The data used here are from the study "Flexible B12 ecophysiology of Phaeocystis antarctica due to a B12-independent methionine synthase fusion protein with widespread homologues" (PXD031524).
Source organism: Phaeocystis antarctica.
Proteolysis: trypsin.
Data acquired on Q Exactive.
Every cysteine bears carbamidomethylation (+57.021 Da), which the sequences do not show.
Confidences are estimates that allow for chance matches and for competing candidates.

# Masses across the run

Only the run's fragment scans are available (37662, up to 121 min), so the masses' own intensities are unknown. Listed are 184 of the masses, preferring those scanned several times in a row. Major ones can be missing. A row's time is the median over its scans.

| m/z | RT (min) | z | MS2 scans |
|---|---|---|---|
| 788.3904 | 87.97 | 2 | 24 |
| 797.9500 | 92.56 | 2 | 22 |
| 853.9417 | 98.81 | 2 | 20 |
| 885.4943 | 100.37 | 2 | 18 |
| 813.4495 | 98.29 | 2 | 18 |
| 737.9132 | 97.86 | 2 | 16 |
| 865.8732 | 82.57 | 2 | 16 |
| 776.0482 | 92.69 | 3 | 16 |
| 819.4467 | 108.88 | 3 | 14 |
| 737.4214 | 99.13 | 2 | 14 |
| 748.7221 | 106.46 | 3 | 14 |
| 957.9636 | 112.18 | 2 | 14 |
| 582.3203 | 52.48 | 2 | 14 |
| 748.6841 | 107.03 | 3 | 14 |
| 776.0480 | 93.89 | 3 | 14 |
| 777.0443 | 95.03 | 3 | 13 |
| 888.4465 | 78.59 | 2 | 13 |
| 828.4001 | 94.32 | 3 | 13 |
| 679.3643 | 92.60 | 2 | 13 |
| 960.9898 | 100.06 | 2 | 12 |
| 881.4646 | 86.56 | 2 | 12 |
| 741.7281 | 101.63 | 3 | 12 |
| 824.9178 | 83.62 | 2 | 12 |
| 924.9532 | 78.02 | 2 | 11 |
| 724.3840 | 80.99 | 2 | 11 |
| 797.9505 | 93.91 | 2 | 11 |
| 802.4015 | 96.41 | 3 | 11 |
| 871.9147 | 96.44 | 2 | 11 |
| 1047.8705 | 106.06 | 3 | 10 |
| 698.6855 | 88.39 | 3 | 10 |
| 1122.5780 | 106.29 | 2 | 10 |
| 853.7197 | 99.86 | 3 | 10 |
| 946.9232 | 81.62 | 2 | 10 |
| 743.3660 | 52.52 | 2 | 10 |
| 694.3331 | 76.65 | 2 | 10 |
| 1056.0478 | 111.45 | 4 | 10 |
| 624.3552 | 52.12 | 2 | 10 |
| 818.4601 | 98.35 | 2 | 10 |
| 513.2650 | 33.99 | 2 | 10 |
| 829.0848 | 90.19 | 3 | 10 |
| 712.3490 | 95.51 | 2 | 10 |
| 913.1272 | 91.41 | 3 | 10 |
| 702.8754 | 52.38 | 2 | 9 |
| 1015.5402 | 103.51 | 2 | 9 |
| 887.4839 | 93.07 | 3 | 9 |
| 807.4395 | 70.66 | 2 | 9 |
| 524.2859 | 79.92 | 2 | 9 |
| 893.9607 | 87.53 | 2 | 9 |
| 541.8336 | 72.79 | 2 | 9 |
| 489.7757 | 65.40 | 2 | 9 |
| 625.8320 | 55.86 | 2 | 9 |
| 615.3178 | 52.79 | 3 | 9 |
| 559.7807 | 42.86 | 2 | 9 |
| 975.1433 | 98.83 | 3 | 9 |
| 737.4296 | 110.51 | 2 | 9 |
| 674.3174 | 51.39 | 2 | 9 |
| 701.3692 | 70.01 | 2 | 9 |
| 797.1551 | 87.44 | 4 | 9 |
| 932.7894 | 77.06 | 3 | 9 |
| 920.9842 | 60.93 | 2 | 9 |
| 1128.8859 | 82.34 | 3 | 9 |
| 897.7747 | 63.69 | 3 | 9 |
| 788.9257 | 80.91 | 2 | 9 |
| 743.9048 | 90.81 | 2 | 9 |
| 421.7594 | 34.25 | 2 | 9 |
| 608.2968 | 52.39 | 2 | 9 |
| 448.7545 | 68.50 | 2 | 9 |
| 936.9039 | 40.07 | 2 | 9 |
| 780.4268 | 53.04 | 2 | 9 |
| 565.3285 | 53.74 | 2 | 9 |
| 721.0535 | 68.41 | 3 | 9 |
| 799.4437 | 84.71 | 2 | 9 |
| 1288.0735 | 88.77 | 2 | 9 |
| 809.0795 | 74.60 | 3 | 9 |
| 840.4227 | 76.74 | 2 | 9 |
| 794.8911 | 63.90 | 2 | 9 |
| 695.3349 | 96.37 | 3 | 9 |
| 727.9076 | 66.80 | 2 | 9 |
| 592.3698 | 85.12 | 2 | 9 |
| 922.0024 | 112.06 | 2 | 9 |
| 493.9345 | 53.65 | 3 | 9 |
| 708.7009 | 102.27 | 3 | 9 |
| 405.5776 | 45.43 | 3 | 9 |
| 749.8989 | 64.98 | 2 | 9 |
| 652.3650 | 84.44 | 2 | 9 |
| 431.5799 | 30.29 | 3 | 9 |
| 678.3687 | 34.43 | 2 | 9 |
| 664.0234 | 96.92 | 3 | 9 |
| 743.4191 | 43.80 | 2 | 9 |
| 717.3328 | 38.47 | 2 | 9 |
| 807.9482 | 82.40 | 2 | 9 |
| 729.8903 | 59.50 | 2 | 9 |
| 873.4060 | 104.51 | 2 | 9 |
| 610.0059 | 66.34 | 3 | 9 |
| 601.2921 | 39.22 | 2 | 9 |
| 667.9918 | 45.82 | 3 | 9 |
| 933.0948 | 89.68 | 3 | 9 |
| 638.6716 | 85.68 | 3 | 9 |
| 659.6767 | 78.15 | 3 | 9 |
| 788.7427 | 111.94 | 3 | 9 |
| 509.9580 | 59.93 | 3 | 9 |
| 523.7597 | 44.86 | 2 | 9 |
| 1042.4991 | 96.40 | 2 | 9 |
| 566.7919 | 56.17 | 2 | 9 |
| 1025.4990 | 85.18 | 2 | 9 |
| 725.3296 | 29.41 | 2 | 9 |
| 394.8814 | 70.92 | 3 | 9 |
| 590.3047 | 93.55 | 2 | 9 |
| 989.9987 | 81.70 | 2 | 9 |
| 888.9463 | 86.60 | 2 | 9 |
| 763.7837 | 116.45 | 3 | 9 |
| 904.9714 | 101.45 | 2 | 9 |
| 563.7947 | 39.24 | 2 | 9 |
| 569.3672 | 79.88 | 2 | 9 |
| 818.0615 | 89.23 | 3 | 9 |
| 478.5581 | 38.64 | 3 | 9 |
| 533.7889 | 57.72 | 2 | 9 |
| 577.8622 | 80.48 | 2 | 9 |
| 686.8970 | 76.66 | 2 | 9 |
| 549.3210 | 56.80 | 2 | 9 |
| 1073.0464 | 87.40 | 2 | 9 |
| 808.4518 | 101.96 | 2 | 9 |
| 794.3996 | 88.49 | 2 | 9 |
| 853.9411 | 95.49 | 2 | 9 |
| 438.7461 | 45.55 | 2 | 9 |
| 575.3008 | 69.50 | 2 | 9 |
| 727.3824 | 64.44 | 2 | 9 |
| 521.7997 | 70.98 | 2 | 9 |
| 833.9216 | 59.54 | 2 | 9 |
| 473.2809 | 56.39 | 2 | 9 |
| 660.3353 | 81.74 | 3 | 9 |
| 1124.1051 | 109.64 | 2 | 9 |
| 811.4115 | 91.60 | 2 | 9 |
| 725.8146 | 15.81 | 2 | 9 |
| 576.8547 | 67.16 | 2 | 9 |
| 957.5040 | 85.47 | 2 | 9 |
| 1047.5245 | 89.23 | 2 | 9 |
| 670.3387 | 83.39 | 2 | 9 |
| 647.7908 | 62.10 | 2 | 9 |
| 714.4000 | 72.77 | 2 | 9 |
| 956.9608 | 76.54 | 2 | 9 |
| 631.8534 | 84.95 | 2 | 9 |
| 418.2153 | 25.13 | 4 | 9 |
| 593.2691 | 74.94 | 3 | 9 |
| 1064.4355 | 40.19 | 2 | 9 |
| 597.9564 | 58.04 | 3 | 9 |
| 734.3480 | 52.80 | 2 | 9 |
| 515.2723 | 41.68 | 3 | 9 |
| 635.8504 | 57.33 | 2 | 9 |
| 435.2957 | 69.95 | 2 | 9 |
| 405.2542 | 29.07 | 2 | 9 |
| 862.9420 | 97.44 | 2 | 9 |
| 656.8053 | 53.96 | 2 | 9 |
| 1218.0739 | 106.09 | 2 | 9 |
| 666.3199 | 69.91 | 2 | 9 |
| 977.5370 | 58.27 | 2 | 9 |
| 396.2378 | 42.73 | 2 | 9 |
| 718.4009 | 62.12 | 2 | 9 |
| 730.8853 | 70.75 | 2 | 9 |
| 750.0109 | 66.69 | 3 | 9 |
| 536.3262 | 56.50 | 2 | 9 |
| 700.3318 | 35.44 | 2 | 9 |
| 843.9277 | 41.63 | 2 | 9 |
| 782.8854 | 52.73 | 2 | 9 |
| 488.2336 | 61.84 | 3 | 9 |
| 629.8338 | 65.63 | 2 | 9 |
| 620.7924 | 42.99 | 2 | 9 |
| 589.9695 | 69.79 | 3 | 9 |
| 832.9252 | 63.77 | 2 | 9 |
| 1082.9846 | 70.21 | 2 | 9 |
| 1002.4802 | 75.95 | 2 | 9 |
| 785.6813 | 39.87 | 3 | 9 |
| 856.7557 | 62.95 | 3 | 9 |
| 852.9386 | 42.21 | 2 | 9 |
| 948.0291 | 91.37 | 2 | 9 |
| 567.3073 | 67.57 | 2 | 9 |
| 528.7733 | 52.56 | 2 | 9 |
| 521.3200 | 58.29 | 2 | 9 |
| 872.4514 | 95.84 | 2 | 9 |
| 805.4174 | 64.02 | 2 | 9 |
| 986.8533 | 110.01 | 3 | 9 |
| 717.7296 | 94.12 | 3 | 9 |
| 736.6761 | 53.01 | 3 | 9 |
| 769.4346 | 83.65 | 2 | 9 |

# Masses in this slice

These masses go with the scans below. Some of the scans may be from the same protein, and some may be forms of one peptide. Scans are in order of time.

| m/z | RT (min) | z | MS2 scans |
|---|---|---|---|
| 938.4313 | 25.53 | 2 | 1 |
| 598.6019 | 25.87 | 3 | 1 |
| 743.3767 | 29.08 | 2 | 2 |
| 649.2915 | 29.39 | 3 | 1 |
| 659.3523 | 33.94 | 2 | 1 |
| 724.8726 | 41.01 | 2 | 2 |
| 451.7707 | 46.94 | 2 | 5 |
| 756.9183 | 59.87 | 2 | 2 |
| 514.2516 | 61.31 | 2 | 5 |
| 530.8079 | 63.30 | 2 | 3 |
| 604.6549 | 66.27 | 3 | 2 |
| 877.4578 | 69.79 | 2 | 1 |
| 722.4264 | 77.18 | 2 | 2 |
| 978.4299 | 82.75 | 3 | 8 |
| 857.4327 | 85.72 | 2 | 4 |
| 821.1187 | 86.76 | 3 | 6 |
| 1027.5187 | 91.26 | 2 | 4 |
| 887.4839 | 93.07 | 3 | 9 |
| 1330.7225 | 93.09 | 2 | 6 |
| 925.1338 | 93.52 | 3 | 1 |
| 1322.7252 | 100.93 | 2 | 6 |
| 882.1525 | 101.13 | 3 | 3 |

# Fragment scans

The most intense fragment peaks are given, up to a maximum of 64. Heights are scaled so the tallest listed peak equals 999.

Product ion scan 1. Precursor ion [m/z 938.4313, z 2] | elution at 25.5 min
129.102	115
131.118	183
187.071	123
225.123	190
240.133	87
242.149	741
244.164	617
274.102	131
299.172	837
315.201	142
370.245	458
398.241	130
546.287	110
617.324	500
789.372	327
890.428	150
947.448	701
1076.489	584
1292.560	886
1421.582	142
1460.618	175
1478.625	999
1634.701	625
Interpretation: none found

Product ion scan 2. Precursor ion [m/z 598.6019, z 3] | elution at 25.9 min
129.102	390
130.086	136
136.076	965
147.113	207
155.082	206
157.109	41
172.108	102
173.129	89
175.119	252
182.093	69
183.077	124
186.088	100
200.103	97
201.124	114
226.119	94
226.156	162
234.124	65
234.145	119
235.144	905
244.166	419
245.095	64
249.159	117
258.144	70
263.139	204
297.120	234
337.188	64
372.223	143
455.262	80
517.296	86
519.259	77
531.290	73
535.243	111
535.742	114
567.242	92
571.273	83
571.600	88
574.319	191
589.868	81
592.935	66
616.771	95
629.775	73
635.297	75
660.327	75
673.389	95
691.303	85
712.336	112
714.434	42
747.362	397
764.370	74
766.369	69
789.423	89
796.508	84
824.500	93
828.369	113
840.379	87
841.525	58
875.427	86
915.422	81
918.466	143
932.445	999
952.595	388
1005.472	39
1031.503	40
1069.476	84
Interpretation: QANFTVSAM[Oxidation]HGDM[Oxidation]PQK
Confidence: high, 98%
From: RNA helicase (PANT1444_LOCUS2706, A0A7S0E1Y7)
Peak assignments:
129.102 y1-18
130.086 y1-17
147.113 y1
172.108 a2
182.093 b2-18
183.077 b2-17
200.103 b2
258.144 y2-17
297.120 b3-17
372.223 y3
455.262 y4-64
519.259 y4
535.243 y10-64^2
535.742 y10-64^2 13C
567.242 y10^2
592.935 precursor-17^3
616.771 y11^2
691.303 y6
764.370 y7-64
828.369 y7
1069.476 y10-64
Likely also present: YVGQSEENIR, 2+, precursor 597.79. Ions: y1 175.119, b2 263.139, y4 531.290, y5 660.327, y6 747.362, y7 875.427, y8 932.445

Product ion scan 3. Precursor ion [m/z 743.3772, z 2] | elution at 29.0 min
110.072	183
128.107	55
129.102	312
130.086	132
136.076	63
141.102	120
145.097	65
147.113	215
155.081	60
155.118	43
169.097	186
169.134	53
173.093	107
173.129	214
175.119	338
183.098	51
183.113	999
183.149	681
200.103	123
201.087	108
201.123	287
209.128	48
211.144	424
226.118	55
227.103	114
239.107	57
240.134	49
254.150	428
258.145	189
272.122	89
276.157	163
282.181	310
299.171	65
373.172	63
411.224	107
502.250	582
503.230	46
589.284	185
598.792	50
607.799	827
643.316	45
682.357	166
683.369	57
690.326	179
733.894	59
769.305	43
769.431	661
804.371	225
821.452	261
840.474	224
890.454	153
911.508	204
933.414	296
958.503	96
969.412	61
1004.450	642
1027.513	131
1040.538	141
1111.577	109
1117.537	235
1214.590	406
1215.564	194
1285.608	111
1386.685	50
Interpretation: VTAPLAENTSPEEK
Confidence: high, 99%
From: GMP synthase (glutamine-hydrolyzing) (PANT1444_LOCUS6923, A0A7S0HDV0)
Peak assignments:
129.102 y1-18
130.086 y1-17
141.102 int. AP-28
145.097 int. TA-28
147.113 y1
155.081 int. TA-18
169.097 int. AP
173.093 int. TA
173.129 a2
183.113 b2-18
183.149 int. PL-28
201.087 int. AE
201.123 b2
211.144 int. PL
227.103 int. PE
254.150 b3-18
258.145 y2-18
276.157 y2
282.181 int. APL
411.224 int. PLAE
502.250 y4
589.284 y5
598.792 y11-18^2
607.799 y11^2
643.316 y12^2
690.326 y6
804.371 y7
933.414 y8
1004.450 y9
1117.537 y10
1214.590 y11
1285.608 y12
1386.685 y13

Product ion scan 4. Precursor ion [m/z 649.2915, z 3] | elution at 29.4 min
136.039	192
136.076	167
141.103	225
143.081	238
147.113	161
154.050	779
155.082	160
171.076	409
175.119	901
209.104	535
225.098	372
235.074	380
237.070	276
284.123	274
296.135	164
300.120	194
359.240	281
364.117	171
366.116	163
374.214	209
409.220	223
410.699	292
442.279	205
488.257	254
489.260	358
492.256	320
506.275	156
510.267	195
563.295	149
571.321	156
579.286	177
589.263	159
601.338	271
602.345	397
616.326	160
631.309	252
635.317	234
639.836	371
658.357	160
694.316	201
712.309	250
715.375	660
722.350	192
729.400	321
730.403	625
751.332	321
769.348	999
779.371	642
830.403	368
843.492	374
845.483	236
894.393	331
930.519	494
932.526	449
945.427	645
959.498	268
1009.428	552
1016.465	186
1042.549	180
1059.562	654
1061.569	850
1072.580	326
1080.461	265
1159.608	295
Interpretation: HASLTSDGPADDGSEM[Oxidation]AIR
Confidence: high, 99%
From: Histidine kinase/HSP90-like ATPase domain-containing protein (PANT1444_LOCUS3970, A0A7S0E610)
Peak assignments:
175.119 y1
209.104 b2
284.123 int. PAD
296.135 b3
359.240 y3
364.117 int. SEM[Oxidation]
409.220 b4
442.279 y4-64
492.256 b5-18
506.275 y4
510.267 b5
571.321 y5-64
579.286 b6-18
589.263 y11^2
635.317 y5
694.316 b7-18
715.375 y7-64
722.350 y6
751.332 b8-18
769.348 b8
779.371 y7
830.403 y8-64
894.393 y8
945.427 y9-64
1009.428 y9
1016.465 y10-64
1080.461 y10

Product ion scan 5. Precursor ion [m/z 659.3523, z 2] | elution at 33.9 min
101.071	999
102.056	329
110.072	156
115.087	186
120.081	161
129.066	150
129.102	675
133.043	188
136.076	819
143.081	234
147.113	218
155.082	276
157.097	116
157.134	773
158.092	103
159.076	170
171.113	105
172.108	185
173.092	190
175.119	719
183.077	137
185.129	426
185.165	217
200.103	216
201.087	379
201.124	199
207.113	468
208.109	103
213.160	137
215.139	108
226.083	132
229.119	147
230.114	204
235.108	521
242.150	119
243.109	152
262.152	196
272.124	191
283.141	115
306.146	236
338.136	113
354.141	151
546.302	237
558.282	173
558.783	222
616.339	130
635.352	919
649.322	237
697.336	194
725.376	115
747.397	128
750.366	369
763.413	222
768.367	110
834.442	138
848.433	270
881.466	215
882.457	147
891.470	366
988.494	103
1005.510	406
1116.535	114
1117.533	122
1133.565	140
Interpretation: ALQNGAQPYLSR
Confidence: high, 99%
From: Clathrin/coatomer adaptor adaptin-like N-terminal domain-containing protein (PANT1444_LOCUS17217, A0A7S0HW20)
Peak assignments:
101.071 imm Q
136.076 imm Y
157.134 a2
158.092 y1-17
175.119 y1
185.129 b2
243.109 int. NGA
262.152 y2
558.282 y10-18^2
558.783 y10-18^2 13C
635.352 y5
763.413 y6
834.442 y7
891.470 y8
988.494 y9-17
1005.510 y9
1116.535 y10-17
1117.533 y10-17 13C
1133.565 y10

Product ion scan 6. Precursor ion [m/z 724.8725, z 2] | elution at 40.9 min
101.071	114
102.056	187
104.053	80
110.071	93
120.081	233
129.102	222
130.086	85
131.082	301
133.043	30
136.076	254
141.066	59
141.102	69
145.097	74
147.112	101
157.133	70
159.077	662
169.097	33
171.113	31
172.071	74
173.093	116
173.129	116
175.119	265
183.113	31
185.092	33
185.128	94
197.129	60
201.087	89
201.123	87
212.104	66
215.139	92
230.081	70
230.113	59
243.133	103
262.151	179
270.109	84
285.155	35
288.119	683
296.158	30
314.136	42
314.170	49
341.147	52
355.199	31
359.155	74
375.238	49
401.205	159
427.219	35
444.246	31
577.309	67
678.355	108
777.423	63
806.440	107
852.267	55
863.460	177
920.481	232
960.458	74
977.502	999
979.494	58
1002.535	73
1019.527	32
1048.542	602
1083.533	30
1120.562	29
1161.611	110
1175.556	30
Interpretation: SAELAGGGGSSSLLSR
Confidence: high, 99%
From: Uncharacterized protein (PANT1444_LOCUS19999, A0A7S0NEY2)
Peak assignments:
102.056 imm E
131.082 a2
141.066 b2-18
157.133 int. LA-28
159.077 b2
172.071 int. GGG
173.093 int. AE-28
173.129 int. SL-28
175.119 y1
183.113 int. SL-18
185.128 int. LA
201.087 int. AE
201.123 int. SL
215.139 int. EL-28
243.133 int. EL
262.151 y2
270.109 b3-18
288.119 b3
296.158 int. AEL-18
314.170 int. AEL
375.238 y3
401.205 b4
806.440 y8
863.460 y9
920.481 y10
977.502 y11
1048.542 y12
1161.611 y13

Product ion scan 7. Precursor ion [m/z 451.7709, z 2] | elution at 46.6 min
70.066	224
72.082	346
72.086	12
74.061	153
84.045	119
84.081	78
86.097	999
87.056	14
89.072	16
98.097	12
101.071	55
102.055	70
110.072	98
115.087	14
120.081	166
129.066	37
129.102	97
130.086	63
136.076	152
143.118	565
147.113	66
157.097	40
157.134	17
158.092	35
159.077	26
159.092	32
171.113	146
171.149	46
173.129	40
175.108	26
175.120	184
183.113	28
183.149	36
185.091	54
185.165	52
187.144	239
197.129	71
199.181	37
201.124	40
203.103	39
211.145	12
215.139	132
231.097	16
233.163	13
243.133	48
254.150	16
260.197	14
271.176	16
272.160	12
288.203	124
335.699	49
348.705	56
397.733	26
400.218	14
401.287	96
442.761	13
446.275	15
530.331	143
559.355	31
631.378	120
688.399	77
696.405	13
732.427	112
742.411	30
Interpretation: TLELAISR
Confidence: medium, 80%
From: Uncharacterized protein (PANT1444_LOCUS19999, A0A7S0NEY2), if the peptide is right
Peak assignments:
74.061 a1
84.045 imm E-18
86.097 imm L/I
102.055 imm E
158.092 y1-17
175.120 y1
187.144 a2
197.129 b2-18
215.139 b2
254.150 int. AIS-18
271.176 y5-18^2
272.160 int. AIS
335.699 y6-18^2
442.761 precursor-18^2
446.275 y4
559.355 y5
688.399 y6

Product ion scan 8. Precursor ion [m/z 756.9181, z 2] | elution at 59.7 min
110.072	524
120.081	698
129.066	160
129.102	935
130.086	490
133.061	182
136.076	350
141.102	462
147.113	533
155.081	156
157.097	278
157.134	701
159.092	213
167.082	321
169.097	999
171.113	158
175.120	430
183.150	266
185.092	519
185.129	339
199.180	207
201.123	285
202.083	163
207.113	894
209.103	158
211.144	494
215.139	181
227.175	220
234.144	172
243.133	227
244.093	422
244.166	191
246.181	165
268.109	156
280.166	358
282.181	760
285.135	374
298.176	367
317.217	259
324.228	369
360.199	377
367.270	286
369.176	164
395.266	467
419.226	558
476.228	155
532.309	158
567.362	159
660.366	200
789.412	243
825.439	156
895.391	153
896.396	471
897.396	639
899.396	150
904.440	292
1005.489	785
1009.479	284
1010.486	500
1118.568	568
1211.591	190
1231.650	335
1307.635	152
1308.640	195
Interpretation: APLLLTDEGAIGQSK
Confidence: high, 99%
From: GST N-terminal domain-containing protein (PANT1444_LOCUS9384, A0A7S0HJT3)
Peak assignments:
129.102 y1-18
130.086 y1-17
141.102 a2
147.113 y1
169.097 b2
234.144 y2
282.181 b3
324.228 int. PLL
367.270 a4
395.266 b4
419.226 y4
532.309 y5
660.366 y7
789.412 y8
904.440 y9
1005.489 y10
1118.568 y11
1231.650 y12

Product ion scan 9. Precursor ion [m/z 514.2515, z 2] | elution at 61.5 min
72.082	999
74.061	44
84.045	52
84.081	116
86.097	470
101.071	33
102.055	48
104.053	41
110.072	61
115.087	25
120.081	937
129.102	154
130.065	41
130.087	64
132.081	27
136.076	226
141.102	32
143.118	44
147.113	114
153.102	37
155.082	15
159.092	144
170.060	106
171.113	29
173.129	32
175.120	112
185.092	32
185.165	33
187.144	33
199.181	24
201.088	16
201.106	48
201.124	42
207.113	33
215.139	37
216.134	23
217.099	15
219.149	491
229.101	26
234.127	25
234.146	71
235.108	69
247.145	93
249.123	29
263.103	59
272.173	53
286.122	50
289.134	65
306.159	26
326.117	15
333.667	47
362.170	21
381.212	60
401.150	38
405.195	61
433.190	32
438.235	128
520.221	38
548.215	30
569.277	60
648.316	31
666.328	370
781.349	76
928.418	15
Interpretation: unidentified

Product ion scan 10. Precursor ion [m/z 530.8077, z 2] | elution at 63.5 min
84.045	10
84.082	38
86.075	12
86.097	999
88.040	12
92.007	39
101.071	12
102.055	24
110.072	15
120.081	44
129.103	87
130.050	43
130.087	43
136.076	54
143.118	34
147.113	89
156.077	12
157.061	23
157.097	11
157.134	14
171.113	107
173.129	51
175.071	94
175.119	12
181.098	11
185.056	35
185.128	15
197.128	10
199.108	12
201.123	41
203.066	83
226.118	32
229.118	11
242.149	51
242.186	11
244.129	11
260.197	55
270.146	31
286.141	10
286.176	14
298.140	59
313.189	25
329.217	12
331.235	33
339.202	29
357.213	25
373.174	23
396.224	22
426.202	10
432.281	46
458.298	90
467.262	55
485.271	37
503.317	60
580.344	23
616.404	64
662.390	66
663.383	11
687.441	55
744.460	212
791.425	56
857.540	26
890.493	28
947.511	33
Interpretation: IGVEGFPTIK
Confidence: high, 99%
From: Thioredoxin domain-containing protein (PANT1444_LOCUS11708, A0A7S0EQ51)
Peak assignments:
84.045 imm E-18
84.082 imm K-17
86.097 imm L/I
102.055 imm E
120.081 imm F
129.103 y1-18
130.087 y1-17
143.118 a2
147.113 y1
157.097 int. GV
171.113 b2
181.098 int. PT-18
199.108 int. PT
201.123 int. VE-28
229.118 int. VE
242.186 a3
260.197 y2
286.141 int. GVE
396.224 y7^2
458.298 y4
662.390 y6
791.425 y7
890.493 y8
947.511 y9

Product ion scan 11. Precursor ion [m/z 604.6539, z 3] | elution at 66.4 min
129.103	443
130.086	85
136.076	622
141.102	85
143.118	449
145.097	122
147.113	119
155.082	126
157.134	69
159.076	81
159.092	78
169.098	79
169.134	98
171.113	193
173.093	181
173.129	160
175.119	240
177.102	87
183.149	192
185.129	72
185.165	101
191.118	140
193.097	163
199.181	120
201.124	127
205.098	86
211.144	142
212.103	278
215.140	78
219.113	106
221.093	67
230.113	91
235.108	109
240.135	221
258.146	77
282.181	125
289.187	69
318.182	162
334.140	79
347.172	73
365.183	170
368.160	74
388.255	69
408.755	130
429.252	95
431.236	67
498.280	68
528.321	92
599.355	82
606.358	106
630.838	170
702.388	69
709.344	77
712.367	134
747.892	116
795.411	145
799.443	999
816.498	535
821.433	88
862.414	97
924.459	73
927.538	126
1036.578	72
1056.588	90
Interpretation: GIFAYGFEKPSAIQQR
Confidence: high, 99%
From: RNA helicase (PANT1444_LOCUS2706, A0A7S0E1Y7)
Peak assignments:
136.076 imm Y
143.118 a2
171.113 b2
175.119 y1
318.182 b3
334.140 int. GFE
368.160 int. YGF
431.236 y3
630.838 y11^2
702.388 y6
712.367 y12^2
747.892 y13^2
799.443 y7
821.433 y14^2
927.538 y8
1056.588 y9

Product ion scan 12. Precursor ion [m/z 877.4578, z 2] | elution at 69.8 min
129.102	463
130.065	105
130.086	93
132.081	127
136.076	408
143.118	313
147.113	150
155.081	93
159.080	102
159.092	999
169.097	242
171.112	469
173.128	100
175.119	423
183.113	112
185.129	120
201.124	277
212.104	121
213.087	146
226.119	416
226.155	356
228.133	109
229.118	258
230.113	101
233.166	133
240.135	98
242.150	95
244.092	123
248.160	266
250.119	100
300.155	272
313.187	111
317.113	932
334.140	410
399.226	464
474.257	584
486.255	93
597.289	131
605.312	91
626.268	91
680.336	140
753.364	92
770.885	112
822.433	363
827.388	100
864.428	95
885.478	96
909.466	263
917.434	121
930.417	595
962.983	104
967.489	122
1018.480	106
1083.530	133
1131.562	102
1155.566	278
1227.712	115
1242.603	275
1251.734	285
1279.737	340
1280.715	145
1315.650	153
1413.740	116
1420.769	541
Interpretation: VALDISPKPPATTEWE
Confidence: fairly high, 90%
From: GMP synthase (glutamine-hydrolyzing) (PANT1444_LOCUS6923, A0A7S0HDV0)
Peak assignments:
143.118 a2
159.092 imm W
171.112 b2
300.155 int. ALD
313.187 int. SPK
334.140 y2
399.226 b4
597.289 int. PPATTE
930.417 y8
1155.566 y10
1242.603 y11
1420.769 b14

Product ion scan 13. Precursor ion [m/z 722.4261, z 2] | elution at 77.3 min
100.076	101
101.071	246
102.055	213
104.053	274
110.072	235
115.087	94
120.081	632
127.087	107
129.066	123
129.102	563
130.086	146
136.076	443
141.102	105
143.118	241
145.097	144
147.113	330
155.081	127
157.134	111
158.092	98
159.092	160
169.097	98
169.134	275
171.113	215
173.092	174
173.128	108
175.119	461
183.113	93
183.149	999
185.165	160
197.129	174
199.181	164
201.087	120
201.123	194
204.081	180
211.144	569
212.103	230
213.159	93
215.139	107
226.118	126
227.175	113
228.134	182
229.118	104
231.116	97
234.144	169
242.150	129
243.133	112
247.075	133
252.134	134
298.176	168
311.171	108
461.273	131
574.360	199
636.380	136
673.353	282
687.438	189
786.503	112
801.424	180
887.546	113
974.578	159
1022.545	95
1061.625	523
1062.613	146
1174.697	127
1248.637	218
Interpretation: ATPLSSTVILNLSK
Confidence: high, 99%
From: DNA sliding clamp PCNA (PANT1444_LOCUS20994, A0A7S0NGB5)
Peak assignments:
129.102 y1-18
130.086 y1-17
145.097 a2
147.113 y1
155.081 b2-18
173.092 b2
234.144 y2
242.150 a3
252.134 b3-18
298.176 int. PLS
461.273 y4
574.360 y5
636.380 y12^2
687.438 y6
786.503 y7
887.546 y8
974.578 y9
1061.625 y10
1174.697 y11

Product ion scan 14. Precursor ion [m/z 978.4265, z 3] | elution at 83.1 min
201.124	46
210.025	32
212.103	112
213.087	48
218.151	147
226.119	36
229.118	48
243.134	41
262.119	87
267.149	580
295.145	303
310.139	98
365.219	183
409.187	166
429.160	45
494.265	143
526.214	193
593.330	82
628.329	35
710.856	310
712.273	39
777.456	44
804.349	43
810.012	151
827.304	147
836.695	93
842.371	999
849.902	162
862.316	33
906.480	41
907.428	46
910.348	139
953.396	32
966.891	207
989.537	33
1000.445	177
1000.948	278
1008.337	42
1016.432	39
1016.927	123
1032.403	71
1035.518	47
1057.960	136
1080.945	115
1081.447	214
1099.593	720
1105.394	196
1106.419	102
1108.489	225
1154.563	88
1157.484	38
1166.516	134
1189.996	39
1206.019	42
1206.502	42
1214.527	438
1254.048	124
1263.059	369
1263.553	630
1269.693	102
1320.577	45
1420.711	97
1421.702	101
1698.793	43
Interpretation: FFNPPDTDGEDYDGGRDEEALVEFAK
Confidence: fairly high, 90%
From: Thioredoxin domain-containing protein (PANT1444_LOCUS11708, A0A7S0EQ51)
Peak assignments:
201.124 y2-17
212.103 int. NP
213.087 int. PD
218.151 y2
229.118 int. VE
262.119 int. FN
267.149 a2
295.145 b2
310.139 int. PPD
365.219 y3
409.187 b3
429.160 int. PDTD
494.265 y4
526.214 int. PPDTD
593.330 y5
710.856 y13^2
777.456 y7
842.371 y23^3
849.902 y15^2
906.480 y8
907.428 y16^2
1000.445 y18^2
1000.948 y18^2 13C
1057.960 y19^2
1108.489 y20^2
1157.484 y21-17^2
1206.019 y22-17^2
1214.527 y22^2
1254.048 y23-18^2
1263.059 y23^2
1263.553 y23^2 13C
1420.711 y13
1421.702 y13 13C
1698.793 y15

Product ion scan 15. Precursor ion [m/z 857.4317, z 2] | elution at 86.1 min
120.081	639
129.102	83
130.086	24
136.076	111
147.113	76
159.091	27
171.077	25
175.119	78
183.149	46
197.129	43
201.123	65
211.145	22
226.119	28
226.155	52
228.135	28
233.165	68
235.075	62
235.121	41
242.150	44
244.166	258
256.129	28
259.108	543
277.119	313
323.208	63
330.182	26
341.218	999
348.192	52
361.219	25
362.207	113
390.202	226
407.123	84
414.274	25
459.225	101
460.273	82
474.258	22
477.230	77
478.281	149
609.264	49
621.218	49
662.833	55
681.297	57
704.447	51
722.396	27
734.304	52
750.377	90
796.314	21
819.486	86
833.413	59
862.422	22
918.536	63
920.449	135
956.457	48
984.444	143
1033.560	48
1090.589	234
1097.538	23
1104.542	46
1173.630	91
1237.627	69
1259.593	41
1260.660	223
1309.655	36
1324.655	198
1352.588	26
Interpretation: none found

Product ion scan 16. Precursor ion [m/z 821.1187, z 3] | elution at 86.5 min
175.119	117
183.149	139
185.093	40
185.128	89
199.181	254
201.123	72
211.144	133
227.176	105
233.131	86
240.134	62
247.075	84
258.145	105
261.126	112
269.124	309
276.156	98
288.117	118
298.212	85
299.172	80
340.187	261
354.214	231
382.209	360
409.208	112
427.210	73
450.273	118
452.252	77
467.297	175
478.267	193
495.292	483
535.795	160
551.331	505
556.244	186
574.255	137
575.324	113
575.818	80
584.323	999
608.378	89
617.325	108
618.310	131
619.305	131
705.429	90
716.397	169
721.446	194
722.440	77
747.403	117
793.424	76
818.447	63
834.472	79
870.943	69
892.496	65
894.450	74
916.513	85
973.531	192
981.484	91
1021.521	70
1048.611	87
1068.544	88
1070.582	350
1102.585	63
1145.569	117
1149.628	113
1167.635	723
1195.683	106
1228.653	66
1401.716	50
Interpretation: LIPGNILPLESM[Oxidation]PPGTVVNQVEK
Confidence: fairly high, 95%
From: Ribosomal protein L2 C-terminal domain-containing protein (PANT1444_LOCUS7450, A0A7S0EFU0)
Peak assignments:
183.149 int. IP-28
199.181 a2
201.123 int. TV
211.144 int. IP
227.176 b2
258.145 y2-18
269.124 int. PGN
276.156 y2
340.187 int. PLE
382.209 int. IPGN
452.252 int. PPGTV
467.297 a5
478.267 b5-17
495.292 b5
535.795 y10^2
574.255 int. PLESM[Oxidation]
584.323 y11^2
608.378 b6
617.325 y5
716.397 y6
870.943 y16^2
916.513 y8
973.531 y9
1070.582 y10
1149.628 y11-18
1167.635 y11
1401.716 y13

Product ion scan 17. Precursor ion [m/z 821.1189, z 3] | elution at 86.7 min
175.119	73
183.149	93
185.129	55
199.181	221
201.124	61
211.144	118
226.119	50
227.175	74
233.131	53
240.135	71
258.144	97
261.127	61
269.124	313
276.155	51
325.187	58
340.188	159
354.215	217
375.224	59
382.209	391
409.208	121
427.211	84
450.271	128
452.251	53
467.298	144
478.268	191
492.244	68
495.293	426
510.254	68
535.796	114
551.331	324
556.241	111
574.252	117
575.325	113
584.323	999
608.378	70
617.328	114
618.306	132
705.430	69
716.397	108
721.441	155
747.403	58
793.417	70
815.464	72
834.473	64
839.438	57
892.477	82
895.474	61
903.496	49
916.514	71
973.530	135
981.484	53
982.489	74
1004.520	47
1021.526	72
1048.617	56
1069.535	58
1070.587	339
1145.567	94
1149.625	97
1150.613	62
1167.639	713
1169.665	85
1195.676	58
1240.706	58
Same precursor as scan 16 and at about the same time. Recurring here: that scan's y5, y6, y8, y9, y10, y10^2, y11 and y11^2.
Interpretation: LIPGNILPLESM[Oxidation]PPGTVVNQVEK
Confidence: fairly high, 90%
Alternatives: LIPGNILP[Oxidation]LESMPPGTVVNQVEK (very low, 10%)
The site of the modification is ambiguous.
From: Ribosomal protein L2 C-terminal domain-containing protein (PANT1444_LOCUS7450, A0A7S0EFU0)
Peak assignments for the first candidate:
183.149 int. IP-28
199.181 a2
201.124 int. TV
211.144 int. IP
227.175 b2
258.144 y2-18
269.124 int. PGN
276.155 y2
340.188 int. PLE
375.224 y3
382.209 int. IPGN
452.251 int. PPGTV
467.298 a5
478.268 b5-17
495.293 b5
535.796 y10^2
574.252 int. PLESM[Oxidation]
584.323 y11^2
608.378 b6
617.328 y5
716.397 y6
815.464 y7
916.514 y8
973.530 y9
1070.587 y10
1149.625 y11-18
1150.613 y11-17
1167.639 y11

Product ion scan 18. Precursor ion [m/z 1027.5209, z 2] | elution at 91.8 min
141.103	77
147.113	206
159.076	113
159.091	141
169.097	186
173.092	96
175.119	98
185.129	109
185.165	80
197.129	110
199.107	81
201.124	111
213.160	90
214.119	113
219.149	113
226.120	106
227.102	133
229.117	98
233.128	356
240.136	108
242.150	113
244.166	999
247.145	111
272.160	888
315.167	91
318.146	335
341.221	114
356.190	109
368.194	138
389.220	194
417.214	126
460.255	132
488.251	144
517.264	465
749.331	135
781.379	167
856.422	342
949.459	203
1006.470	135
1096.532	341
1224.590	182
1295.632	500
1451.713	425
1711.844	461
Interpretation: TGLAPYGVAQFQDDSFLPK
Confidence: high, 99%
From: Uncharacterized protein (PANT1444_LOCUS11002, A0A7S0HPY3)
Peak assignments:
141.103 int. AP-28
147.113 y1
159.076 b2
169.097 int. AP
185.129 int. LA
242.150 int. GLA
244.166 y2
272.160 b3
318.146 int. PYG
356.190 int. GVAQ
417.214 int. PYGV
488.251 int. PYGVA
856.422 y15^2
949.459 y8
1096.532 y9
1224.590 y10
1295.632 y11
1451.713 y13
1711.844 y15

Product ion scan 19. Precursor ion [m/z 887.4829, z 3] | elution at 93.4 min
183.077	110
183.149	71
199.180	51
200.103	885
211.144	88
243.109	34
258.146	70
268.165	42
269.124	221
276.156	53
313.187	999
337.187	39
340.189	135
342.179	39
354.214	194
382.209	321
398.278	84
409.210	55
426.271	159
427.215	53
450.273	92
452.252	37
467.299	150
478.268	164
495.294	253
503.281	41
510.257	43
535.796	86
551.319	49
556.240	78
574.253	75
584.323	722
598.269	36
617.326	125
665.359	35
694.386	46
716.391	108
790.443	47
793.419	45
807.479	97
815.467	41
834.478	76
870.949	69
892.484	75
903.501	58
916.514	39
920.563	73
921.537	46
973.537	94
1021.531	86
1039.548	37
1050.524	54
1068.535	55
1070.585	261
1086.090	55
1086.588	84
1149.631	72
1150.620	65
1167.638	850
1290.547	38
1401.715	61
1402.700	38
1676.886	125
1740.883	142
Against scan 17, this peptide measures about 199.09 Da heavier. Shared peaks include that scan's y6, y7, y8, y9, y10, y10^2, y11 and y11^2. Shifted by that mass: scan 17's b2 to 426.271 (b4 here), b5 to 694.386 (b7 here), b6 to 807.479 (b8 here).
Interpretation: AQLIPGNILPLESM[Oxidation]PPGTVVNQVEK
Confidence: high, 99%
From: Ribosomal protein L2 C-terminal domain-containing protein (PANT1444_LOCUS7450, A0A7S0EFU0)
Peak assignments:
183.077 b2-17
183.149 int. IP-28
200.103 b2
211.144 int. IP
243.109 int. NQ
258.146 y2-18
268.165 int. IPG
269.124 int. PGN
276.156 y2
313.187 b3
340.189 int. PLE
342.179 int. VNQ
382.209 int. IPGN
398.278 a4
426.271 b4
452.252 int. PPGTV
478.268 y9-18^2
495.294 int. PGNIL
503.281 y4
535.796 y10^2
551.319 int. PPGTVV
574.253 int. PLESM[Oxidation]
584.323 y11^2
617.326 y5
694.386 b7
716.391 y6
790.443 b8-17
807.479 b8
815.467 y7
870.949 y16^2
916.514 y8
920.563 b9
973.537 y9
1070.585 y10
1149.631 y11-18
1150.620 y11-17
1167.638 y11
1401.715 y13
1676.886 y16-64
1740.883 y16

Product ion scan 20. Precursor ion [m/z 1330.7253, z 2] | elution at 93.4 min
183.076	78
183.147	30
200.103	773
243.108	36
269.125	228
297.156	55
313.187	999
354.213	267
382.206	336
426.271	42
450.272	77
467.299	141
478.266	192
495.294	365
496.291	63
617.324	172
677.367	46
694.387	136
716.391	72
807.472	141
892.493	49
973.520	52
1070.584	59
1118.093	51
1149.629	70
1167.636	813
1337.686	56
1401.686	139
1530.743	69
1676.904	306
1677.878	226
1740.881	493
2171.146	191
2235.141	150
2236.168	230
Same neutral mass as scan 19, at another charge and at about the same time. The peaks in common include scan 19's b7, b8, y5, y6, y9, y10, y11 and y16.
Interpretation: AQLIPGNILPLESM[Oxidation]PPGTVVNQVEK
Confidence: high, 99%
From: Ribosomal protein L2 C-terminal domain-containing protein (PANT1444_LOCUS7450, A0A7S0EFU0)
Peak assignments:
183.076 b2-17
200.103 b2
243.108 int. NQ
269.125 int. PGN
313.187 b3
382.206 int. IPGN
426.271 b4
495.294 int. PGNIL
617.324 y5
677.367 b7-17
694.387 b7
716.391 y6
807.472 b8
973.520 y9
1070.584 y10
1118.093 y21^2
1149.629 y11-18
1167.636 y11
1530.743 y14
1740.881 y16

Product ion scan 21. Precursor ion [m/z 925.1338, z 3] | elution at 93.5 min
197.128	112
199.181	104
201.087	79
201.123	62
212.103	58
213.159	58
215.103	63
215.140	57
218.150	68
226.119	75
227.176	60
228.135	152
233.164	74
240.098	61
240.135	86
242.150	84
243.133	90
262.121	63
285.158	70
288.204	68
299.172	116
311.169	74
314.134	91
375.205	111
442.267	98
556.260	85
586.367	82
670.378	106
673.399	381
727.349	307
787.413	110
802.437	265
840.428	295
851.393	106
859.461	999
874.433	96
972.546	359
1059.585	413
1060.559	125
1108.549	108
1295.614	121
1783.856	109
Interpretation: LNAYQHIPTLEDGDFSLGESNAILR
Confidence: fairly high, 90%
From: GST N-terminal domain-containing protein (PANT1444_LOCUS12054, A0A7S0EUX8)
Peak assignments:
197.128 int. TL-18
199.181 int. IL-28
201.123 int. SL
215.140 int. TL
227.176 int. IL
228.135 b2
243.133 int. LE
288.204 y2
299.172 b3
556.260 int. PTLED
586.367 y5
673.399 y6
727.349 b6
802.437 y7
840.428 b7
859.461 y8
972.546 y9
1059.585 y10
1783.856 b16-18

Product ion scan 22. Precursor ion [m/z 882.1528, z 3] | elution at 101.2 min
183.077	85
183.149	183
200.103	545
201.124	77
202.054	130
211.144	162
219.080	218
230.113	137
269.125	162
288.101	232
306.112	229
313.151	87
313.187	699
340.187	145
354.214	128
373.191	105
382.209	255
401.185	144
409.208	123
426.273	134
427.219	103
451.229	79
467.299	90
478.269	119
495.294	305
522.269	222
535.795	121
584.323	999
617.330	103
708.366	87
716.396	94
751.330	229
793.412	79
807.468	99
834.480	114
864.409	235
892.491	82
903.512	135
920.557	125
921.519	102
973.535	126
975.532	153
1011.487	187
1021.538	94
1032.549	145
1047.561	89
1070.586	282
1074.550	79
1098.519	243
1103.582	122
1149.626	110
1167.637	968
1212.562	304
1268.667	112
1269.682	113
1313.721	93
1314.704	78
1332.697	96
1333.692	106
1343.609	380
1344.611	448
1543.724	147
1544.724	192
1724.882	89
Against scan 19, the neutral mass is about 15.99 Da lighter. Recurring here: that scan's b9, y5, y6, y9, y10, y10^2, y11 and y11^2. Shifted by that mass: that scan's y16 to 1724.882.
Interpretation: AQLIPGNILPLESMPPGTVVNQVEK
Confidence: fairly high, 90%
From: Ribosomal protein L2 C-terminal domain-containing protein (PANT1444_LOCUS7450, A0A7S0EFU0)
Peak assignments:
183.077 b2-17
200.103 b2
269.125 int. PGN
313.187 b3
340.187 int. PLE
382.209 int. IPGN
426.273 b4
427.219 int. PLES
478.269 y9-18^2
495.294 int. PGNIL
535.795 y10^2
584.323 y11^2
617.330 y5
716.396 y6
807.468 b8
920.557 b9
973.535 y9
1070.586 y10
1149.626 y11-18
1167.637 y11
1724.882 y16

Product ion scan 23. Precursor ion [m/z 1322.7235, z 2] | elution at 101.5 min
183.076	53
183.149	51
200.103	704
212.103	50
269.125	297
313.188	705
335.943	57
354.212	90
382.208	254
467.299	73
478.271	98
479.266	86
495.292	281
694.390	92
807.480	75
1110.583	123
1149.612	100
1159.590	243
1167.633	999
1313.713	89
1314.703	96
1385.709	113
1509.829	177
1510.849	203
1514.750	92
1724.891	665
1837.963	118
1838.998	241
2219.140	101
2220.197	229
Same neutral mass as scan 22, in a different charge state and at about the same time. Recurring here: scan 22's b2, b3, b8, y11 and y16.
Interpretation: AQLIPGNILPLESMPPGTVVNQVEK
Confidence: fairly high, 90%
From: Ribosomal protein L2 C-terminal domain-containing protein (PANT1444_LOCUS7450, A0A7S0EFU0)
Peak assignments:
183.076 b2-17
200.103 b2
269.125 int. PGN
313.188 b3
382.208 int. IPGN
495.292 int. PGNIL
694.390 b7
807.480 b8
1149.612 y11-18
1167.633 y11
1313.713 precursor-18^2
1385.709 y13
1514.750 y14
1724.891 y16
1837.963 y17

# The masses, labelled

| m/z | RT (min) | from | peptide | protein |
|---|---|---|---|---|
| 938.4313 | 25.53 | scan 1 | unknown | - |
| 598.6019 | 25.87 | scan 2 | QANFTVSAM[Oxidation]HGDM[Oxidation]PQK | RNA helicase (A0A7S0E1Y7) |
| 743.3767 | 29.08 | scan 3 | VTAPLAENTSPEEK | GMP synthase (glutamine-hydrolyzing) (A0A7S0HDV0) |
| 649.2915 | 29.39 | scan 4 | HASLTSDGPADDGSEM[Oxidation]AIR | Histidine kinase/HSP90-like ATPase domain-containing protein (A0A7S0E610) |
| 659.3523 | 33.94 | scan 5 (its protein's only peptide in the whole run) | ALQNGAQPYLSR | Clathrin/coatomer adaptor adaptin-like N-terminal domain-containing protein (A0A7S0HW20) (rests on one peptide) |
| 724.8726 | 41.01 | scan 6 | SAELAGGGGSSSLLSR | Uncharacterized protein (A0A7S0NEY2) |
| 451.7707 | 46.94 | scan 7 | TLELAISR (uncertain) | Uncharacterized protein (A0A7S0NEY2), if the peptide is right |
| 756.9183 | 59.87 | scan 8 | APLLLTDEGAIGQSK | GST N-terminal domain-containing protein (A0A7S0HJT3) |
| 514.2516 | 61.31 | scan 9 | unknown | - |
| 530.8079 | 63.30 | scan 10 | IGVEGFPTIK | Thioredoxin domain-containing protein (A0A7S0EQ51) |
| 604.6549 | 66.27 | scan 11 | GIFAYGFEKPSAIQQR | RNA helicase (A0A7S0E1Y7) |
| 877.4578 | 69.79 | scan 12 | VALDISPKPPATTEWE | GMP synthase (glutamine-hydrolyzing) (A0A7S0HDV0) |
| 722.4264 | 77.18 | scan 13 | ATPLSSTVILNLSK | DNA sliding clamp PCNA (A0A7S0NGB5) |
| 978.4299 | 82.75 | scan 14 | FFNPPDTDGEDYDGGRDEEALVEFAK | Thioredoxin domain-containing protein (A0A7S0EQ51) |
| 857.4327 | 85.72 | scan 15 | unknown | - |
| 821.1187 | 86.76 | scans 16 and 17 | LIPGNILPLESM[Oxidation]PPGTVVNQVEK | Ribosomal protein L2 C-terminal domain-containing protein (A0A7S0EFU0) |
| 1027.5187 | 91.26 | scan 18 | TGLAPYGVAQFQDDSFLPK | Uncharacterized protein (A0A7S0HPY3) |
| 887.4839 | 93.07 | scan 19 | AQLIPGNILPLESM[Oxidation]PPGTVVNQVEK | Ribosomal protein L2 C-terminal domain-containing protein (A0A7S0EFU0) |
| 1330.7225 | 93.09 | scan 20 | AQLIPGNILPLESM[Oxidation]PPGTVVNQVEK | Ribosomal protein L2 C-terminal domain-containing protein (A0A7S0EFU0) |
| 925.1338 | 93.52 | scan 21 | LNAYQHIPTLEDGDFSLGESNAILR | GST N-terminal domain-containing protein (A0A7S0EUX8) |
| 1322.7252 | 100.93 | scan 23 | AQLIPGNILPLESMPPGTVVNQVEK | Ribosomal protein L2 C-terminal domain-containing protein (A0A7S0EFU0) |
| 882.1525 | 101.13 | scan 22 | AQLIPGNILPLESMPPGTVVNQVEK | Ribosomal protein L2 C-terminal domain-containing protein (A0A7S0EFU0) |

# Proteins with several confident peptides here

- Scans 2 and 11: 2 peptides of RNA helicase (PANT1444_LOCUS2706, A0A7S0E1Y7). These scans cover residues 39-54 and 286-301 of its 398 residues.
- Scans 3 and 12: 2 peptides of GMP synthase (glutamine-hydrolyzing) (PANT1444_LOCUS6923, A0A7S0HDV0). These scans cover residues 304-317 and 628-643 of its 643 residues.
- Scans 10 and 14: 2 peptides of Thioredoxin domain-containing protein (PANT1444_LOCUS11708, A0A7S0EQ51). These scans cover residues 36-71 of its 170 residues.
- Scans 16, 17, 19, 20, 22 and 23: 2 peptides of Ribosomal protein L2 C-terminal domain-containing protein (PANT1444_LOCUS7450, A0A7S0EFU0). These scans cover residues 101-125 of its 265 residues.